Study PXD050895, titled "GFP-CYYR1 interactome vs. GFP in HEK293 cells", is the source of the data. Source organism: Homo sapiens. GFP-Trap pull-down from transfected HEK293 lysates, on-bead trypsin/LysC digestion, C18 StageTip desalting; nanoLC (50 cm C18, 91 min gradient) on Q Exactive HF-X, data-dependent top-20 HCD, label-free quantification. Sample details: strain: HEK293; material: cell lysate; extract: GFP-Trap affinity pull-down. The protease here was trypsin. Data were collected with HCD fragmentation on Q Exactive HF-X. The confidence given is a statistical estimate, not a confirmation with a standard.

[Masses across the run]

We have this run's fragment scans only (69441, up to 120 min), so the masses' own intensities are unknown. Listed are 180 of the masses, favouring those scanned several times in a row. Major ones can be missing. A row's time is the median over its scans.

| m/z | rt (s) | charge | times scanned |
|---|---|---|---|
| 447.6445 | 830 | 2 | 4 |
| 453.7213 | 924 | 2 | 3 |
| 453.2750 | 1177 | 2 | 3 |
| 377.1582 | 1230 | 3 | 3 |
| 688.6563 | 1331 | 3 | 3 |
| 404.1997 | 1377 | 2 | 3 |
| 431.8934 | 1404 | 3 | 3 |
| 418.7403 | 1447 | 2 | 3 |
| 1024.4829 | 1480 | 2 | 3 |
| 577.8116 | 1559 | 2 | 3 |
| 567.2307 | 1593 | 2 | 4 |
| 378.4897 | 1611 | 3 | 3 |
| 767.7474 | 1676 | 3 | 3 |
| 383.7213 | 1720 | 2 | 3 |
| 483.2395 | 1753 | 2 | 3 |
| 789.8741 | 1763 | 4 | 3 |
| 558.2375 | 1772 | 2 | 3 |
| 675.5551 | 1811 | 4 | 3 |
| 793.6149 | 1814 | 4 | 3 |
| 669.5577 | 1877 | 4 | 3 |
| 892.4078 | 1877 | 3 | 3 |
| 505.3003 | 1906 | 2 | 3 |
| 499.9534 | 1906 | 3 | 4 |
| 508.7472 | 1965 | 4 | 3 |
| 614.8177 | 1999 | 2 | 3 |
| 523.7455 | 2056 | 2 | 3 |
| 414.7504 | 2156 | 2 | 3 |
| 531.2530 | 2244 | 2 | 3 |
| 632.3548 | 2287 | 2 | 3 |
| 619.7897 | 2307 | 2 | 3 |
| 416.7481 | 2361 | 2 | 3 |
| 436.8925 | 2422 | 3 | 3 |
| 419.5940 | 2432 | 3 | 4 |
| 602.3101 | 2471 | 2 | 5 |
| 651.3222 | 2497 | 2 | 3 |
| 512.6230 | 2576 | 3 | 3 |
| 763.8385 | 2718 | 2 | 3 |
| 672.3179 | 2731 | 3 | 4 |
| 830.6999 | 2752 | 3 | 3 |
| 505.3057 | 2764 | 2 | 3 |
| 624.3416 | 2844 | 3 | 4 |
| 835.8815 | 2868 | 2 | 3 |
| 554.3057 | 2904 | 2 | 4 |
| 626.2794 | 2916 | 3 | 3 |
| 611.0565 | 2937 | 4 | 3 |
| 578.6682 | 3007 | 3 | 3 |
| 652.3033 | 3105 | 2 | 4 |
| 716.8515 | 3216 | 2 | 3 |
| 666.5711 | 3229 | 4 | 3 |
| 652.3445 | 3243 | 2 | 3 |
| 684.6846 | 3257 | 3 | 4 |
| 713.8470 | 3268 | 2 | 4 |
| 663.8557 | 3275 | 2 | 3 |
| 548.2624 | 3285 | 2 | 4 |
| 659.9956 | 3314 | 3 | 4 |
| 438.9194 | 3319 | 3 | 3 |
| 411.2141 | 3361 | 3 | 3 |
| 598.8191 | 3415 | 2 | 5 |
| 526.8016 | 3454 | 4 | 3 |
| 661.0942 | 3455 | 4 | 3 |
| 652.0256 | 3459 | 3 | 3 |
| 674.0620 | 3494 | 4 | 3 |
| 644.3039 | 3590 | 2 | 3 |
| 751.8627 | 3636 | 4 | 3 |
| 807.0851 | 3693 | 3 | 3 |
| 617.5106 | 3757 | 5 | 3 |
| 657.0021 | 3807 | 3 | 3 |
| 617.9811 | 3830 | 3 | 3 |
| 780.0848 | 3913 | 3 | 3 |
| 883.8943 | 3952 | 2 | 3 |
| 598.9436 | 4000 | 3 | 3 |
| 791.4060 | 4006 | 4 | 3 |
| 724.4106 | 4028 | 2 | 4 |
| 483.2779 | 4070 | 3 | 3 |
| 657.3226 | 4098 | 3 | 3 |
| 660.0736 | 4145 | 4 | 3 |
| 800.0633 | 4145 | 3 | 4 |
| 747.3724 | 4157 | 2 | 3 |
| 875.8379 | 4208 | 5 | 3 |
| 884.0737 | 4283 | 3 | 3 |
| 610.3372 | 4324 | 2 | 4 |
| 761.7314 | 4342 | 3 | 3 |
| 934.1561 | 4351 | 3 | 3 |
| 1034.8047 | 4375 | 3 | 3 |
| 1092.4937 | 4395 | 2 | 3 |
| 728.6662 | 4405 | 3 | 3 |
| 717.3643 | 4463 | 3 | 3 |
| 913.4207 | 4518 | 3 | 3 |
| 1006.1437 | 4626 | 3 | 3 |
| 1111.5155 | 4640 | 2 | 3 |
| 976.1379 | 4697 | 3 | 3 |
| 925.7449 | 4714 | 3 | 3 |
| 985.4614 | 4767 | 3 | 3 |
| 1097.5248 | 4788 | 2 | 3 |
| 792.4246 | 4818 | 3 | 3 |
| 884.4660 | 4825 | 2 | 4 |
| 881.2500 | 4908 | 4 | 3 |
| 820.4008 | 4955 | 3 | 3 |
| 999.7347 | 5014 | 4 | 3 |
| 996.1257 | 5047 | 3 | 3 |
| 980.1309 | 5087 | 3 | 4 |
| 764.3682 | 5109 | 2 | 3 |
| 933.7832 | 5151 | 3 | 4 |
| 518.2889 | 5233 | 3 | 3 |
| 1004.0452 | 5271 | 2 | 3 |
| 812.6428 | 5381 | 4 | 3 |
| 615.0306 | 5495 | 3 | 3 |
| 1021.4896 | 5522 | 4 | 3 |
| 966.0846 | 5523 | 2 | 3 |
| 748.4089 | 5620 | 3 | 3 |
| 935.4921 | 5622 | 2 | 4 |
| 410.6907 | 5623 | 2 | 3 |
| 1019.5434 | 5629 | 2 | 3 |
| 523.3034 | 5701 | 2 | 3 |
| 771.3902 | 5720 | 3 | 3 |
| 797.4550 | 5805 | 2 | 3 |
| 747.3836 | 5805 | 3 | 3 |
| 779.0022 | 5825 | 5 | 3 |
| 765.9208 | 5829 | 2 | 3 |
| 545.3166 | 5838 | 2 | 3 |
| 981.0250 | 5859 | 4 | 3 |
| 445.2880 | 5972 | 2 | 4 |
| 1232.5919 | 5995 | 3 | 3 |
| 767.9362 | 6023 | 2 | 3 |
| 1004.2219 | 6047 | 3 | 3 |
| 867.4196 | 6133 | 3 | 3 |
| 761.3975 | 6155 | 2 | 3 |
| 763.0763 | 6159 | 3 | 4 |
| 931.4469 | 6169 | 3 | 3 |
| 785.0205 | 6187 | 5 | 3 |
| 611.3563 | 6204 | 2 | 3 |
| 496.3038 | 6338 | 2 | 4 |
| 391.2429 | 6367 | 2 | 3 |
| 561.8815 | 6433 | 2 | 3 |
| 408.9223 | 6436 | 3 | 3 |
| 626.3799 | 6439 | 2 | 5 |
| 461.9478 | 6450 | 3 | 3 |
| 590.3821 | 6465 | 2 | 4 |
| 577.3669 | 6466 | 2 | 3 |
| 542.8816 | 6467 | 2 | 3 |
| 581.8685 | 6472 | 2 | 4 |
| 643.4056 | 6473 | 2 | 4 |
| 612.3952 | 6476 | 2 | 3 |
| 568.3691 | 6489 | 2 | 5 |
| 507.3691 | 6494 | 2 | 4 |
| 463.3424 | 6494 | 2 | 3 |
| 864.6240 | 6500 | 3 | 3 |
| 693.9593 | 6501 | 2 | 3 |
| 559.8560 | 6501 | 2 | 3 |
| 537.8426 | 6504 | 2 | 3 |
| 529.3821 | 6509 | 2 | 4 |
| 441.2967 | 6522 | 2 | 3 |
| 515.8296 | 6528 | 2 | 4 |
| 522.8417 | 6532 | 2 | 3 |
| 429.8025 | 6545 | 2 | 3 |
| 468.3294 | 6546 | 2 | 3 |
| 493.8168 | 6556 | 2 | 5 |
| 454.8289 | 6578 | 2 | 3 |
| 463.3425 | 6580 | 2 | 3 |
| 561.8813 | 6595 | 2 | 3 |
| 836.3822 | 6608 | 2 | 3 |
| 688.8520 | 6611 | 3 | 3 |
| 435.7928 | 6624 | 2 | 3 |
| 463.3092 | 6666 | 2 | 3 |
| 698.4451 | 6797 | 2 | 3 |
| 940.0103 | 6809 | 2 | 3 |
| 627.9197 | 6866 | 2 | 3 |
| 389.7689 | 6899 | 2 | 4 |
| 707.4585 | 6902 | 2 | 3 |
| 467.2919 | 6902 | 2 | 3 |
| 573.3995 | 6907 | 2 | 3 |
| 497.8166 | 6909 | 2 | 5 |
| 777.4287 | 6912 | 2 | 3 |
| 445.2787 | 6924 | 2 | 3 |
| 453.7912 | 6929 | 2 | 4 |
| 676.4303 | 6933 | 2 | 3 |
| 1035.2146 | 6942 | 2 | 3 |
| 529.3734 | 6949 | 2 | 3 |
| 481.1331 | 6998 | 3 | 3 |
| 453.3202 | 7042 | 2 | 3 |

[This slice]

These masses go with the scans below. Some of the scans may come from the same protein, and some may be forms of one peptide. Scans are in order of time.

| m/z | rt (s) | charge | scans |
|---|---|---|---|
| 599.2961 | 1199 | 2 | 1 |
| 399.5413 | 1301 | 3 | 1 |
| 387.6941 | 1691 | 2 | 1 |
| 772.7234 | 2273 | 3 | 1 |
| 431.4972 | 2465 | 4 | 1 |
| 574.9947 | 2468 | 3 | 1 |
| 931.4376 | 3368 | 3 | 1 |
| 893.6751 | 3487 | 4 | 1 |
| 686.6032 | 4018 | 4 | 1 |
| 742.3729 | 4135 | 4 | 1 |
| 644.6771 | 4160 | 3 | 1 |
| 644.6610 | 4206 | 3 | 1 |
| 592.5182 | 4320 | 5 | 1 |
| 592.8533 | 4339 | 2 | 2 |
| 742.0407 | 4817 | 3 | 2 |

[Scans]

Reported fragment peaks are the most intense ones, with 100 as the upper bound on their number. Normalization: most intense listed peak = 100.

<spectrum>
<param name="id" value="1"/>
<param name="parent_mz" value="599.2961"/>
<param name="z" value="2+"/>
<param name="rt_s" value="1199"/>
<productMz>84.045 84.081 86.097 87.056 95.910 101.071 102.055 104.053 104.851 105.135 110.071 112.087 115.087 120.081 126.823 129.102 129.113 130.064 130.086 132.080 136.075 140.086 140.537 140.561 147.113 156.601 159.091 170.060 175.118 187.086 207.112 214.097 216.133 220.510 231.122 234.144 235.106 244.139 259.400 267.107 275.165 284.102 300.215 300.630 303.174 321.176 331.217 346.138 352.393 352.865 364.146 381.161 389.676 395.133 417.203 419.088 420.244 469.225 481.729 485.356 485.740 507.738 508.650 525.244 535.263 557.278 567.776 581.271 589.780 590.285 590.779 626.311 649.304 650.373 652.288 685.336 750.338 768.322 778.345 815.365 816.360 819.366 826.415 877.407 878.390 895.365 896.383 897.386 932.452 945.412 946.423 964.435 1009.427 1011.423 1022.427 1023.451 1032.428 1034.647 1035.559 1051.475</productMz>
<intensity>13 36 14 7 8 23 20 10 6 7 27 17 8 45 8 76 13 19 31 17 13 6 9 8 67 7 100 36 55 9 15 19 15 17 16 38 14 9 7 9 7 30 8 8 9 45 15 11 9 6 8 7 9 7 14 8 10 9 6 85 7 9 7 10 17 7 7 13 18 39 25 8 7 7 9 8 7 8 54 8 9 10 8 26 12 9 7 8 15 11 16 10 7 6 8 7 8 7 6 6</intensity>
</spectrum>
Peak identities: Imm-E-H2O 84.045; Imm-K-NH3 84.081; Imm-N 87.056; Imm-E 102.055; Imm-R-NH3 112.087; Imm-F 120.081; y1-H2O 129.102; Imm-R 129.113; y1-NH3 130.086; y1 147.113; y2-H2O 216.133; y2 234.144; b2 244.139; y3 321.176; b7-NH3++ 381.161; b7++ 389.676; y4 420.244; b5 535.263; precursor-H2O++ 590.285; precursor-NH3++ 590.779; b6 649.304; b7 778.345; b8 877.407; b9 964.435; b10 1051.475
Candidate peptides:
- SRGFSNEVSSK | 99%
Protein: Nuclear speckle splicing regulatory protein 1 (NSRP1, Q9H0G5)

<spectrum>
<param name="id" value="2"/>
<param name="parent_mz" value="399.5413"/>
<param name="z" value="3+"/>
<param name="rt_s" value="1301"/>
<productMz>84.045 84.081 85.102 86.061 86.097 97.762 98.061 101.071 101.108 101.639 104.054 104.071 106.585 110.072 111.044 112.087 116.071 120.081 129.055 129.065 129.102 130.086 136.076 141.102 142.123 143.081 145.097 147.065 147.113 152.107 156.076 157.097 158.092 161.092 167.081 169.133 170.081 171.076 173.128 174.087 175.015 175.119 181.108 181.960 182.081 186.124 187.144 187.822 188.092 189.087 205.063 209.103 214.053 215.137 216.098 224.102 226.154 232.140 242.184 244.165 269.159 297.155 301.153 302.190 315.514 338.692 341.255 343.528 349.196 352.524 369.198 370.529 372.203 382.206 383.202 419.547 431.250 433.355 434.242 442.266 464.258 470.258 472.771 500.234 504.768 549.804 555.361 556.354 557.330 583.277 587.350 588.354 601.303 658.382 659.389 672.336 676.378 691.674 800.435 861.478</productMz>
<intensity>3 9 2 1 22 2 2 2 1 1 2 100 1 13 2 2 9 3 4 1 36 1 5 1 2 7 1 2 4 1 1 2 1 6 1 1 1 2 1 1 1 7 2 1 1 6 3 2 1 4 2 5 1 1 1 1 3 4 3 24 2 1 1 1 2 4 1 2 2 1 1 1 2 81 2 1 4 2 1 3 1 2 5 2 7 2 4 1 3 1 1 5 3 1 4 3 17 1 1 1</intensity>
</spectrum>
Peak identities: Imm-Q-NH3 84.045; Imm-K-NH3 84.081; Imm-L/I 86.097; Imm-Q 101.071; Imm-K 101.108; Imm-M 104.054; Imm-R-NH3 112.087; Imm-Y 136.076; a2 161.092; b2-H2O 171.076; y1 182.081; b2 189.087; y5++ 338.692; y9+++ 370.529; y7++ 431.250; y3-NH3 434.242; y8-CH4SO++ 472.771; y8++ 504.768; y5 676.378
Candidate peptides:
- STM(ox)GKPQRLY | 90%
Protein: Large ribosomal subunit protein uL1 (RPL10A, P62906)

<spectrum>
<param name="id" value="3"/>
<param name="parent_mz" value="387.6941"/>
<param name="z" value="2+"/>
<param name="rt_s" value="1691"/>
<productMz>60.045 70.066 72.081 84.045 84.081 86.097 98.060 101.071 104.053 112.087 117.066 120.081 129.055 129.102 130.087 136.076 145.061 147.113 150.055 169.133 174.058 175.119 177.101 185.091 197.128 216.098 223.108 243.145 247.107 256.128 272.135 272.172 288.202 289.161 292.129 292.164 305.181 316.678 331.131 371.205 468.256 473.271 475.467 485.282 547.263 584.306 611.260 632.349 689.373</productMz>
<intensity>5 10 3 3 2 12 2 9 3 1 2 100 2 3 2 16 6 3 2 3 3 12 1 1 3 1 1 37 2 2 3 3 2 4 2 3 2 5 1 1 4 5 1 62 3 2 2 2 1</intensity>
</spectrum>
Peak identities: Imm-S 60.045; Imm-P 70.066; Imm-Q-NH3 84.045; Imm-K-NH3 84.081; Imm-Q 101.071; Imm-M 104.053; y1-H2O 129.102; y1-NH3 130.087; y1 147.113; b1 174.058; y6-H2O++ 292.164; y3 305.181; y5 473.271; y6-NH3 584.306; b6-NH3 611.260
Candidate peptides:
- (ac)-MQPASAK | 90%
Protein: Prostaglandin E synthase 3 (PTGES3, Q15185)

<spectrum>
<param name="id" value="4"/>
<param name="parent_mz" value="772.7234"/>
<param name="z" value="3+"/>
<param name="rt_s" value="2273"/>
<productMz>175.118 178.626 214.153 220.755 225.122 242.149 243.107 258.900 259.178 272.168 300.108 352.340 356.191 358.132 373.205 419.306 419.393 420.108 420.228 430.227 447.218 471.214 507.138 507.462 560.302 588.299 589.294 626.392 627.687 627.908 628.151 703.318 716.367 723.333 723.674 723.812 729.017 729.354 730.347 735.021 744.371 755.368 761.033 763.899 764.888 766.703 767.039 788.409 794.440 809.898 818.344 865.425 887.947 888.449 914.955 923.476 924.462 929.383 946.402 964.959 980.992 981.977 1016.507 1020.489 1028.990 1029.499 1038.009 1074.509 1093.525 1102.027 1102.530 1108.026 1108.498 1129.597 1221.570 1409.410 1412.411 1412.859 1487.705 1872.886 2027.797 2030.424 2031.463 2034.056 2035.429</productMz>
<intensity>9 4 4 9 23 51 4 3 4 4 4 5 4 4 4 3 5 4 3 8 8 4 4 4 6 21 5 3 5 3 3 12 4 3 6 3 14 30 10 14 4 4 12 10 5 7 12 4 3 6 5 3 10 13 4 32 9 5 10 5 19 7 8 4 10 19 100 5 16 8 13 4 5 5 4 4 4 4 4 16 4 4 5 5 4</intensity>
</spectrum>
Peak identities: a2 214.153; b2-NH3 225.122; b2 242.149; internal-QN 243.107; b3 356.191; internal-QND 358.132; y3 373.205; y4 430.227; b4 471.214; y6 588.299; y7 703.318; y13-NH3++ 723.333; y20+++ 735.021; precursor-H2O+++ 766.703; precursor-NH3+++ 767.039; y14++ 809.898; y8 818.344; y16++ 887.947; y16++ isotope 888.449; y17-NH3++ 914.955; y17++ 923.476; y9-NH3 929.383; y9 946.402; y18++ 980.992; y19-H2O++ 1028.990; y19-NH3++ 1029.499; y19++ 1038.009; y10 1074.509; y20-NH3++ 1093.525; y20++ 1102.027; y20++ isotope 1102.530; y11 1221.570
Candidate peptides:
- IQNDAGVRIQFKQDDGTGPEK | 99%
Protein: Far upstream element-binding protein 2 (KHSRP, Q92945)

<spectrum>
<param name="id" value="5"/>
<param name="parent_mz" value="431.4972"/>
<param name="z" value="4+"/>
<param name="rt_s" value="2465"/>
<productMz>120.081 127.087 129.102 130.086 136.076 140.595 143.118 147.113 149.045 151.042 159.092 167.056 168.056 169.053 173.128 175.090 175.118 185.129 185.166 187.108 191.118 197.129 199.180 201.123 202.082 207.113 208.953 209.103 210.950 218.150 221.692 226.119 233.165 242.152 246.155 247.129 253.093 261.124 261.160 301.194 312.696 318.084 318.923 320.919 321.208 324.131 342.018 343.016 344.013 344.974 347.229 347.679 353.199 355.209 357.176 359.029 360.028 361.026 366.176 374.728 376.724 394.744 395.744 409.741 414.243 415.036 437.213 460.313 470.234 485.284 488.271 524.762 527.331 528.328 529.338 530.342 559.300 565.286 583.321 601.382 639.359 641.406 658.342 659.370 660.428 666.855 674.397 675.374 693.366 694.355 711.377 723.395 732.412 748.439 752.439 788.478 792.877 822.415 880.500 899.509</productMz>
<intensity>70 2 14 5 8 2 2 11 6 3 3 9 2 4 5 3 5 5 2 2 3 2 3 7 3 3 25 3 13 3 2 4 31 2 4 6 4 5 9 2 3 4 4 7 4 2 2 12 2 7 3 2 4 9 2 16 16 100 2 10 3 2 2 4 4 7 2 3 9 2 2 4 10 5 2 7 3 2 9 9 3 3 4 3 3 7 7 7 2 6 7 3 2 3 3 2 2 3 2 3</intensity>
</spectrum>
Peak identities: Imm-F 120.081; y1-H2O 129.102; y1-NH3 130.086; y1 147.113; y2-NH3 201.123; y2 218.150; a2 233.165; b2 261.160; internal-DHA 324.131; y6-NH3++ 347.679; y3 355.209; internal-QID 357.176; internal-IDH 366.176; internal-IRGS 414.243; internal-IDHA 437.213; y4 470.234; y13+++ 488.271; internal-FIIR 530.342; y5 583.321; y12-NH3++ 666.855; y12++ 675.374; y6-H2O 693.366; y6-NH3 694.355; y6 711.377; y13-NH3++ 723.395; y7-NH3 822.415
Candidate peptides:
- LFIIRGSPQQIDHAK | 99%
Protein: Far upstream element-binding protein 2 (KHSRP, Q92945)

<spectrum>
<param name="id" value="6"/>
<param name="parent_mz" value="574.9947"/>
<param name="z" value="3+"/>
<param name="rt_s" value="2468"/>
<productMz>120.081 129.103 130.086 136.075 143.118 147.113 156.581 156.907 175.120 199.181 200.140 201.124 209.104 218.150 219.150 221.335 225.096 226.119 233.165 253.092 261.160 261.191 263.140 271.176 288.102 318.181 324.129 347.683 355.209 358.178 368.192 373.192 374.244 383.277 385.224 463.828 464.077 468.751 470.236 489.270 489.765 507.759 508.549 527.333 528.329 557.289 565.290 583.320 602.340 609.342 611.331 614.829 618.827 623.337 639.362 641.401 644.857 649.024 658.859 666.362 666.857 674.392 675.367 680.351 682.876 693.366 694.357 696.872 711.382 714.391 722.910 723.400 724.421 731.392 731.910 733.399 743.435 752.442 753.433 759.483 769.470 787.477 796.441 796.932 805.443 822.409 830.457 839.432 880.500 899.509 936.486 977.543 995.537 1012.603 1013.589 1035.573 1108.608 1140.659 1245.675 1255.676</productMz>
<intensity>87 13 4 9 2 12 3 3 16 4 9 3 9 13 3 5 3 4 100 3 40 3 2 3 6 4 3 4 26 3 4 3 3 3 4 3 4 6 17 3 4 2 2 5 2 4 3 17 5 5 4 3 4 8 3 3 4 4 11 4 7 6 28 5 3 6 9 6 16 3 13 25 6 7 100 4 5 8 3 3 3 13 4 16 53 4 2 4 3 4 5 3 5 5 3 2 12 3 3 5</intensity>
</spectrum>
The same neutral mass as scan 5, in a different charge state and at about the same time. Recurring here: scan 5's b2, y1, y2, y3, y4, y5, y6 and y12++.
Peak identities: Imm-F 120.081; y1-H2O 129.103; y1-NH3 130.086; y1 147.113; y2-H2O 200.140; y2-NH3 201.124; internal-HA 209.104; y2 218.150; internal-DH-CO 225.096; internal-PQ 226.119; a2 233.165; internal-DH 253.092; b2 261.160; internal-DHA 324.129; y6-NH3++ 347.683; y3 355.209; b3 374.244; internal-IIR 383.277; y8++ 468.751; y4 470.236; y5 583.320; y11++ 618.827; y12-H2O++ 666.362; y12-NH3++ 666.857; y12++ 675.367; y6-H2O 693.366; y6-NH3 694.357; y6 711.382; y13-H2O++ 722.910; y13-NH3++ 723.400; y13++ 731.910; a7 759.483; b7-H2O 769.470; b7 787.477; y14-H2O++ 796.441; y14-NH3++ 796.932; y14++ 805.443; y7-NH3 822.409; y7 839.432; y8 936.486; b9 1012.603; b10 1140.659
Candidate peptides:
- LFIIRGSPQQIDHAK | 99%
Protein: Far upstream element-binding protein 2 (KHSRP, Q92945)
Likely also present: GLFVEKMPAR/2 at m/z 574.32, with y1 175.120; b3 318.181; b6 674.392; y6 731.392; y7 830.457

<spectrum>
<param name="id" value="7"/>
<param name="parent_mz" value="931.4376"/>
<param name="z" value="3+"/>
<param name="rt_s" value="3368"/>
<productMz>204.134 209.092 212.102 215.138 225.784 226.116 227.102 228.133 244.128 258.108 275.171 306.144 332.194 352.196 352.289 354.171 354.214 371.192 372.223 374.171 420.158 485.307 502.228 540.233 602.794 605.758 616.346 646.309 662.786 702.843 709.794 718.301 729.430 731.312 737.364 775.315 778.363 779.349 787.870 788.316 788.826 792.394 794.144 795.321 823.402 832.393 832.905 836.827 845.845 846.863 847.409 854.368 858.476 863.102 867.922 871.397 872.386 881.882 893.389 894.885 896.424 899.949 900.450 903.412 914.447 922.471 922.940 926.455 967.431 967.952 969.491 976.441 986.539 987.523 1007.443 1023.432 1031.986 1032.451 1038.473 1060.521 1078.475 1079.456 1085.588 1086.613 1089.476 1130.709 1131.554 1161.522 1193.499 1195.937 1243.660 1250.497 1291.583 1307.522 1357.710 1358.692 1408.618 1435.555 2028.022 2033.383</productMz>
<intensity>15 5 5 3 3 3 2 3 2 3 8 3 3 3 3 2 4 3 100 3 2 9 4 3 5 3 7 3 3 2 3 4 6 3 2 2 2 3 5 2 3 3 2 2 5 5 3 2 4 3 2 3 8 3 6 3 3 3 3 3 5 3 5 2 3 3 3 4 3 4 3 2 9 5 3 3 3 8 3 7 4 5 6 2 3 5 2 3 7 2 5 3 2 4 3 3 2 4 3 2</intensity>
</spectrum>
Peak identities: y2 204.134; b3 212.102; internal-PAG 226.116; internal-VQ 228.133; internal-QE 258.108; y3 275.171; y4-H2O 354.214; internal-QEI 371.192; y4 372.223; internal-EIM 374.171; y5 485.307; internal-QEIM 502.228; y6 616.346; b15-NH3++ 709.794; b15++ 718.301; y7 729.430; b16++ 775.315; b8 778.363; b17-NH3++ 795.321; b18-NH3++ 845.845; b18++ 854.368; y8 858.476; b9 893.389; b19-H2O++ 894.885; y9-NH3 969.491; y9 986.539; b10 1007.443; b21-H2O++ 1023.432; b21++ 1032.451; b11 1078.475; y10 1085.588; b12 1193.499; y12 1243.660; b13 1250.497; b14 1307.522; y13 1357.710
Candidate peptides:
- GGPPGQFHDNAN(deam)GGQNGTVQEIMIPAGK | 75%
- GGPPGQFHDN(deam)ANGGQNGTVQEIMIPAGK | 20%
Protein: Far upstream element-binding protein 2 (KHSRP, Q92945)

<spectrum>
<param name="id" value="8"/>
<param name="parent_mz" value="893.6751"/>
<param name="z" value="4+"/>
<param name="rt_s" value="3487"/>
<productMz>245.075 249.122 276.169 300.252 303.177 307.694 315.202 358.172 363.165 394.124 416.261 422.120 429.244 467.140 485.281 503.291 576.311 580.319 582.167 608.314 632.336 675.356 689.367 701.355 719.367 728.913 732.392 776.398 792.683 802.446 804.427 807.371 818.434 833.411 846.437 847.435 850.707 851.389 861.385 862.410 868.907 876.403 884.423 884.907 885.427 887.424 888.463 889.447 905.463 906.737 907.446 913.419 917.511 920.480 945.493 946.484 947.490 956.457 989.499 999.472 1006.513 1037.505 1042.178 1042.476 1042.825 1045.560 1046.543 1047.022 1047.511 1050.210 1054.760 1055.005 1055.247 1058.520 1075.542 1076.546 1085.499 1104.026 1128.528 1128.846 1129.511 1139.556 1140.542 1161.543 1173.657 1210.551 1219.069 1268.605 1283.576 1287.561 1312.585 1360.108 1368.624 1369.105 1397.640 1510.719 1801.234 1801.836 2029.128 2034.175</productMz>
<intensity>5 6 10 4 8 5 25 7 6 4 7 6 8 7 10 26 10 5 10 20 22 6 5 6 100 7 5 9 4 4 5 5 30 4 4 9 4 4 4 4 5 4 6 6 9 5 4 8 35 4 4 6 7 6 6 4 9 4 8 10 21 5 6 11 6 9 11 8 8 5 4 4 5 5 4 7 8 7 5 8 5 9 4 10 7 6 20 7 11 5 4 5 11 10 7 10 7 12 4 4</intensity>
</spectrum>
Peak identities: internal-DE 245.075; y2 303.177; b3 358.172; y3 416.261; y4-H2O 485.281; y4 503.291; a5 580.319; b5 608.314; y5 632.336; y6-H2O 701.355; y6 719.367; b13++ 728.913; b14++ 802.446; b7 804.427; y7 818.434; y8 905.463; b8 917.511; b17++ 945.493; y26+++ 956.457; y9-NH3 989.499; y9 1006.513; b19-H2O++ 1037.505; b9 1045.560; b19++ 1046.543; b20++ 1104.026; b21++ 1161.543; b10 1173.657; b22-NH3++ 1210.551; b22++ 1219.069; b23++ 1283.576; b25-H2O++ 1368.624; b25-NH3++ 1369.105
Candidate peptides:
- TQQLHPVLQKPSVFGNDSDDDDETSVSESLQR | 99%
Protein: Nuclear speckle splicing regulatory protein 1 (NSRP1, Q9H0G5)

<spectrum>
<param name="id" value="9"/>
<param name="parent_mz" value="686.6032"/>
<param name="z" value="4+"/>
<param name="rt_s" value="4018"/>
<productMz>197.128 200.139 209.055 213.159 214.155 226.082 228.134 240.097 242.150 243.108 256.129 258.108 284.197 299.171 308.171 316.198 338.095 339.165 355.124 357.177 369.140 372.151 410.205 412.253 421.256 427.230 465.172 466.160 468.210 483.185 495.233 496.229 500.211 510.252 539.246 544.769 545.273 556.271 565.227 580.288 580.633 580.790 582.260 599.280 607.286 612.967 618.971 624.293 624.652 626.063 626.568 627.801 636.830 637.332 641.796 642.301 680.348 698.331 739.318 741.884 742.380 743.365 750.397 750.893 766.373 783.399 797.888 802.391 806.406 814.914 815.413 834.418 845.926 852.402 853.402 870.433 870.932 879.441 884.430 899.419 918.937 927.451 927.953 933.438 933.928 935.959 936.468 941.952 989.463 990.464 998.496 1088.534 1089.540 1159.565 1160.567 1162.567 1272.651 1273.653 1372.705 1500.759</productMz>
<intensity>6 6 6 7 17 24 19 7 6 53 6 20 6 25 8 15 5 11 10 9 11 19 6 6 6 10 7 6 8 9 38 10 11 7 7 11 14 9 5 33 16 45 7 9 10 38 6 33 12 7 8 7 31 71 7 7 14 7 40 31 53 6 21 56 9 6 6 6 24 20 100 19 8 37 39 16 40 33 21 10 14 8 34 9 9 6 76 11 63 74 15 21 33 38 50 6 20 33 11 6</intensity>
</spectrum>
Peak identities: b3 299.171; y6++ 339.165; b4-NH3 410.205; b4 427.230; b8-H2O 766.373; y14-H2O++ 783.399; y22+++ 815.413; b11 1159.565; b11 isotope 1160.567; b12 1272.651; b12 isotope 1273.653
Candidate peptides:
- AINQQTGAFVEISRQLPPN(deam)GDPNFK at M+1 | 30%
Protein: Far upstream element-binding protein 2 (KHSRP, Q92945), if the peptide is right

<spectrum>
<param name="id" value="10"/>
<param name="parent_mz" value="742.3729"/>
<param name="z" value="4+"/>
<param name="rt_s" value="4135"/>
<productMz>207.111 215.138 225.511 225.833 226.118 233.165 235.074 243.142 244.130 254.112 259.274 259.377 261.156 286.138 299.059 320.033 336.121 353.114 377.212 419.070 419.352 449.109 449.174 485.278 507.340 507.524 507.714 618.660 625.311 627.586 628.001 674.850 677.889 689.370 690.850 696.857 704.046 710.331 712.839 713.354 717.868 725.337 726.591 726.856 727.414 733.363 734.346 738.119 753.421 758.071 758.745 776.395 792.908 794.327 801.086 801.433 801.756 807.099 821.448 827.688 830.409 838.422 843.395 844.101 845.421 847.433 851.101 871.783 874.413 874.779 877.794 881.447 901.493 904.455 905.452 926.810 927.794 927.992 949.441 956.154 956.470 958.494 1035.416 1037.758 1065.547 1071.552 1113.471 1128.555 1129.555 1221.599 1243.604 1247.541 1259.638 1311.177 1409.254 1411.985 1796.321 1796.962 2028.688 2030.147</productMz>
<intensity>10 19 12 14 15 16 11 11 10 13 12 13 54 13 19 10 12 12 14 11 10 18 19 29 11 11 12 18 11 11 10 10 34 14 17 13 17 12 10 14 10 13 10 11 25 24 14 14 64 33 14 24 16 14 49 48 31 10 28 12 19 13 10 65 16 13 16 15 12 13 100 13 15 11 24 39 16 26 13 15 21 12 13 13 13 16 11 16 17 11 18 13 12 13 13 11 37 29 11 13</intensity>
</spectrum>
Peak identities: y4-NH3++ 243.142; y2-NH3 244.130; y2 261.156; b3 336.121; y4-NH3 485.278; b8++ 507.714; y18+++ 618.660; y13++ 677.889; y14++ 727.414; precursor-NH3++++ 738.119; y21+++ 758.071; y22+++ 801.086; y16++ 821.448; y23+++ 844.101; y24+++ 877.794; y8 901.493; y25+++ 926.810; y9 958.494; b9 1113.471
Candidate peptides:
- TSM(ox)TEEYRVPDGMVGLIIGRGGEQINK | 99%
Protein: Far upstream element-binding protein 2 (KHSRP, Q92945)

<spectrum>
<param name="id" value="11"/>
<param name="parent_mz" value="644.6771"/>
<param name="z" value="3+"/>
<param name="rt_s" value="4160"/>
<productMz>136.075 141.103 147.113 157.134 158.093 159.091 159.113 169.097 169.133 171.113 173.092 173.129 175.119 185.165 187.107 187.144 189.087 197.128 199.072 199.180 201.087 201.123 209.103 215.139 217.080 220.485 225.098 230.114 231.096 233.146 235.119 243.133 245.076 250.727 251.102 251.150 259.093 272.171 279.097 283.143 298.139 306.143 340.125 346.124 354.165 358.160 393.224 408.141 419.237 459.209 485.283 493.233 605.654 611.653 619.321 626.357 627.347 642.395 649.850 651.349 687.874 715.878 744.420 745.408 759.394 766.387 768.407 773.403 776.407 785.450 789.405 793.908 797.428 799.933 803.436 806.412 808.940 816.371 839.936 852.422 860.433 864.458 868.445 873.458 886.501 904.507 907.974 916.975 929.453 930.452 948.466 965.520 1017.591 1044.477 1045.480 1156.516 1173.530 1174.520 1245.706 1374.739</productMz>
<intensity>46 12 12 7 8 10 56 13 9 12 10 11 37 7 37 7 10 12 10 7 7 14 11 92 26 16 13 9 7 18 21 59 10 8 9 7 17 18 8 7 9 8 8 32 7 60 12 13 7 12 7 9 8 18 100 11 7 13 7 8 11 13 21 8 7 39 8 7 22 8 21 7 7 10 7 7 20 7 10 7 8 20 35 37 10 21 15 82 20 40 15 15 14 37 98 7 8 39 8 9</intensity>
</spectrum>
Peak identities: a2 159.113; b2-H2O 169.097; b2 187.107; y2-H2O 215.139; y2 233.146; b3-H2O 298.139; internal-SEE 346.124; internal-SEEI 459.209; y16+++ 611.653; y12++ 687.874; y13++ 744.420; y7-NH3 759.394; y7 776.407; y14-H2O++ 799.933; y14++ 808.940; y15-H2O++ 864.458; y15++ 873.458; y8-H2O 886.501; y8 904.507; y16-H2O++ 907.974; y16++ 916.975; y9 1017.591; y11 1245.706; y12 1374.739
Candidate peptides:
- VSEEIEDIIKKGETQTL | 99%
Protein: Gamma-glutamylcyclotransferase (GGCT, O75223)
Likely also present: IEDYFPEFAR/2 at m/z 643.81, with y1 175.119; b2 243.133; b3 358.160; y3 393.224; y5 619.321; y6 766.387; y7 929.453; y8 1044.477

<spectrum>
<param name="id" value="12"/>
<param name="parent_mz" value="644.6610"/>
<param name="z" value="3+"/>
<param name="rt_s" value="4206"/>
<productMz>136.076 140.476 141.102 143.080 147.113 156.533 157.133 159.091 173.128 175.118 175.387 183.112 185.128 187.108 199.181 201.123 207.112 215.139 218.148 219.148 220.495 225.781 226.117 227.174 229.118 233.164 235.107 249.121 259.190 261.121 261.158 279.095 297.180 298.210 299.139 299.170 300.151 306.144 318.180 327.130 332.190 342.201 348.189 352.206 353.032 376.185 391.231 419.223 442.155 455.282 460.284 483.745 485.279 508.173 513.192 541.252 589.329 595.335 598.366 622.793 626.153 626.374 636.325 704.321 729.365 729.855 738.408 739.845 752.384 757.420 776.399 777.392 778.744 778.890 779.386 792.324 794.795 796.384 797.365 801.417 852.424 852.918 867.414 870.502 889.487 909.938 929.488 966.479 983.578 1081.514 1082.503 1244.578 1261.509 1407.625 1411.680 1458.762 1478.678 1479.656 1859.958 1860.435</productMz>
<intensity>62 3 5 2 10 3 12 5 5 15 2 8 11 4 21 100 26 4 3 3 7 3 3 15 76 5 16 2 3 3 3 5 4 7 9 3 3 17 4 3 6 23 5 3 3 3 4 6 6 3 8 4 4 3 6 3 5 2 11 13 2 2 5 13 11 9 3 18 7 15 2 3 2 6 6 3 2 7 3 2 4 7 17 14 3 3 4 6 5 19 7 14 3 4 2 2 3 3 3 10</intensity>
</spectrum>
Peak identities: Imm-Y 136.076; y1 175.118; a2 201.123; b2 229.118; internal-GEL 300.151; a3 348.189; b3 376.185; b11-H2O++ 622.793; y10++ 636.325; y12++ 729.365; y13++ 778.890; y13++ isotope 779.386; y6 801.417; y14++ 852.424; y15++ 909.938; y7 929.488; precursor++ 966.479; b11-H2O 1244.578
Candidate peptides:
- IDFVGELNDKMKGFYR | 99%
Protein: Puromycin-sensitive aminopeptidase (NPEPPS, P55786) (or a close relative)

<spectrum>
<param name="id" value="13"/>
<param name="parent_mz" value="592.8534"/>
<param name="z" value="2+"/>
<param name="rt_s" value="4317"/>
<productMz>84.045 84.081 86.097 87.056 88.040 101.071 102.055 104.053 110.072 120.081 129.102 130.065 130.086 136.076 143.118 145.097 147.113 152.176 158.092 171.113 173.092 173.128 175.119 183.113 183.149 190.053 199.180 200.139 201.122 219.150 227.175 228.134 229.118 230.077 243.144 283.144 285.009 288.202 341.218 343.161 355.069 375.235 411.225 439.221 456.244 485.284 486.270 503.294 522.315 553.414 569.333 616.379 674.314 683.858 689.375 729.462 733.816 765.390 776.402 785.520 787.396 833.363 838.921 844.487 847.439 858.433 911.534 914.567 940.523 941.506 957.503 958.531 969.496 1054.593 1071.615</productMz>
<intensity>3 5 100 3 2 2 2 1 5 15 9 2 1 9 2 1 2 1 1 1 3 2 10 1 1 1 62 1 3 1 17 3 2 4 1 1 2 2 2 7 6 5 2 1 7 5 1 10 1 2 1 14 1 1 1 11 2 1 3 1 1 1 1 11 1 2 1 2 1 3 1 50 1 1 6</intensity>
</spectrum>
Peak identities: Imm-Q-NH3 84.045; Imm-L/I 86.097; Imm-N 87.056; Imm-D 88.040; Imm-Q 101.071; y1-NH3 158.092; internal-SL-CO 173.128; y1 175.119; internal-SL-H2O 183.113; a2 199.180; internal-IN-CO 200.139; internal-SL 201.122; b2 227.175; internal-IN 228.134; internal-DL 229.118; internal-ND 230.077; y2 288.202; b3 341.218; internal-IND 343.161; y3 375.235; b4-NH3 439.221; b4 456.244; y4-H2O 485.284; y4-NH3 486.270; y4 503.294; b5 569.333; y5 616.379; y6 729.462; y7 844.487; y8-H2O 940.523; y8-NH3 941.506; y8 958.531; y9-NH3 1054.593; y9 1071.615
Candidate peptides:
- IINDLLQSLR | 99%
Protein: Far upstream element-binding protein 2 (KHSRP, Q92945)

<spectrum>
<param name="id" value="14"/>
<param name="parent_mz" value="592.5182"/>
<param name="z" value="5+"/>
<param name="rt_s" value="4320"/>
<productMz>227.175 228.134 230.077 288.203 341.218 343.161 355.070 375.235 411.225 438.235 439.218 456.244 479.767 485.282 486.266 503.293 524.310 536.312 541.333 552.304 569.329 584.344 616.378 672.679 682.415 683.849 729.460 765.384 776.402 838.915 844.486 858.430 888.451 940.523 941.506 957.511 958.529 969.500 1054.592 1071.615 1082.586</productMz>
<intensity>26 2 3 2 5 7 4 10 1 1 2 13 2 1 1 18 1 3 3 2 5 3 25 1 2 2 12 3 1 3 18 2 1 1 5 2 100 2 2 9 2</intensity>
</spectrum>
Peak identities: internal-II 227.175; internal-IN 228.134; internal-ND 230.077; y2 288.203; internal-IIN 341.218; internal-IND 343.161; y3 375.235; internal-IIND 456.244; y8++ 479.767; y4-H2O 485.282; y4-NH3 486.266; y4 503.293; y9++ 536.312; y10-NH3++ 584.344; y5 616.378; y6 729.460; y7 844.486; y8-H2O 940.523; y8-NH3 941.506; y8 958.529; y9-NH3 1054.592; y9 1071.615
Candidate peptides:
- IAHIM(ox)GPPDRCEHAARIINDLLQSLR at M+3 | 90%
Protein: Far upstream element-binding protein 2 (KHSRP, Q92945)

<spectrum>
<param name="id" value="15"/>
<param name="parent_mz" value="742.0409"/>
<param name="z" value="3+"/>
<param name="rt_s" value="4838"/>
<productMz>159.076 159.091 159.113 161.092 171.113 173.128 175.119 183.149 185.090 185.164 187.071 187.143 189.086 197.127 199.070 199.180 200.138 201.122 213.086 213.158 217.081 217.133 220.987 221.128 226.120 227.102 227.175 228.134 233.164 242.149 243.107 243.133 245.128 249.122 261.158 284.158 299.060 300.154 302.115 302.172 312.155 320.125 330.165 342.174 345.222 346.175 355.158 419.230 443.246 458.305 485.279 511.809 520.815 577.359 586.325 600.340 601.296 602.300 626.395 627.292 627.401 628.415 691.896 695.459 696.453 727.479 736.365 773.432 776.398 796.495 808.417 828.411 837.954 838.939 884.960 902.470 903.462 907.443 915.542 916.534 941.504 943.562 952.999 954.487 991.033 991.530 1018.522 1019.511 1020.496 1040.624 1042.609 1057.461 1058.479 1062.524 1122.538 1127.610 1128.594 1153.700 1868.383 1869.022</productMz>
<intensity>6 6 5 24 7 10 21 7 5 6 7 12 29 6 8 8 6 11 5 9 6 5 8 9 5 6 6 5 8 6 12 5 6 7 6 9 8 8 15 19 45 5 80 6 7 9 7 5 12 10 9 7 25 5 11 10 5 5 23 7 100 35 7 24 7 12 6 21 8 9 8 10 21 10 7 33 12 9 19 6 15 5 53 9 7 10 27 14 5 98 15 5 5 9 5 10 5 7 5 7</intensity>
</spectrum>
Peak identities: a2 161.092; y1 175.119; b2 189.086; b3-H2O 302.115; internal-VPD 312.155; b3 320.125; y3 345.222; y4 458.305; y6 628.415; y13++ 691.896; y7 727.479; precursor-NH3+++ 736.365; y14++ 773.432; y15++ 837.954; y16++ 902.470; y9 915.542; y17++ 952.999; y18++ 1018.522; y11 1127.610
Candidate peptides:
- TSMTEEYRVPDGMVGLIIGR | 99%
Protein: Far upstream element-binding protein 2 (KHSRP, Q92945)

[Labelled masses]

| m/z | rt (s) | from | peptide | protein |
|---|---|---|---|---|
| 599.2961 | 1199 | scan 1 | SRGFSNEVSSK | NSRP1 |
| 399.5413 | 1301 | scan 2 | STM(ox)GKPQRLY | RPL10A |
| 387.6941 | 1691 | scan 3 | (ac)-MQPASAK | PTGES3 |
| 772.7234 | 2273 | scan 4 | IQNDAGVRIQFKQDDGTGPEK | KHSRP |
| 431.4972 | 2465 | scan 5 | LFIIRGSPQQIDHAK | KHSRP |
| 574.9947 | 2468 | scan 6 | LFIIRGSPQQIDHAK | KHSRP |
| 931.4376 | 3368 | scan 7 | GGPPGQFHDNAN(deam)GGQNGTVQEIMIPAGK (site uncertain) | KHSRP |
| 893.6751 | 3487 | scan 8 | TQQLHPVLQKPSVFGNDSDDDDETSVSESLQR | NSRP1 |
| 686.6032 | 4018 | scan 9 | AINQQTGAFVEISRQLPPN(deam)GDPNFK at M+1 (only a guess) | KHSRP, if the peptide is right |
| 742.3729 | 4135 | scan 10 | TSM(ox)TEEYRVPDGMVGLIIGRGGEQINK | KHSRP |
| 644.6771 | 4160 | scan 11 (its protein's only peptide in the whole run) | VSEEIEDIIKKGETQTL | GGCT (rests on one peptide) |
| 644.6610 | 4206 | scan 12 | IDFVGELNDKMKGFYR | NPEPPS (or a close relative) |
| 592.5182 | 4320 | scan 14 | IAHIM(ox)GPPDRCEHAARIINDLLQSLR at M+3 | KHSRP |
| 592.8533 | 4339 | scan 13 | IINDLLQSLR | KHSRP |
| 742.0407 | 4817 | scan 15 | TSMTEEYRVPDGMVGLIIGR | KHSRP |

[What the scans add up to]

- Scans 1 and 8: 2 peptides of Nuclear speckle splicing regulatory protein 1 (NSRP1, Q9H0G5). These scans cover residues 16-47 and 214-224 of its 558 residues.
- Scans 4, 5, 6, 7, 10, 13, 14 and 15: 7 peptides of Far upstream element-binding protein 2 (KHSRP, Q92945). These scans cover residues 143-169, 217-244, 348-394 and 474-488 of its 711 residues. Scan 9 may belong here too.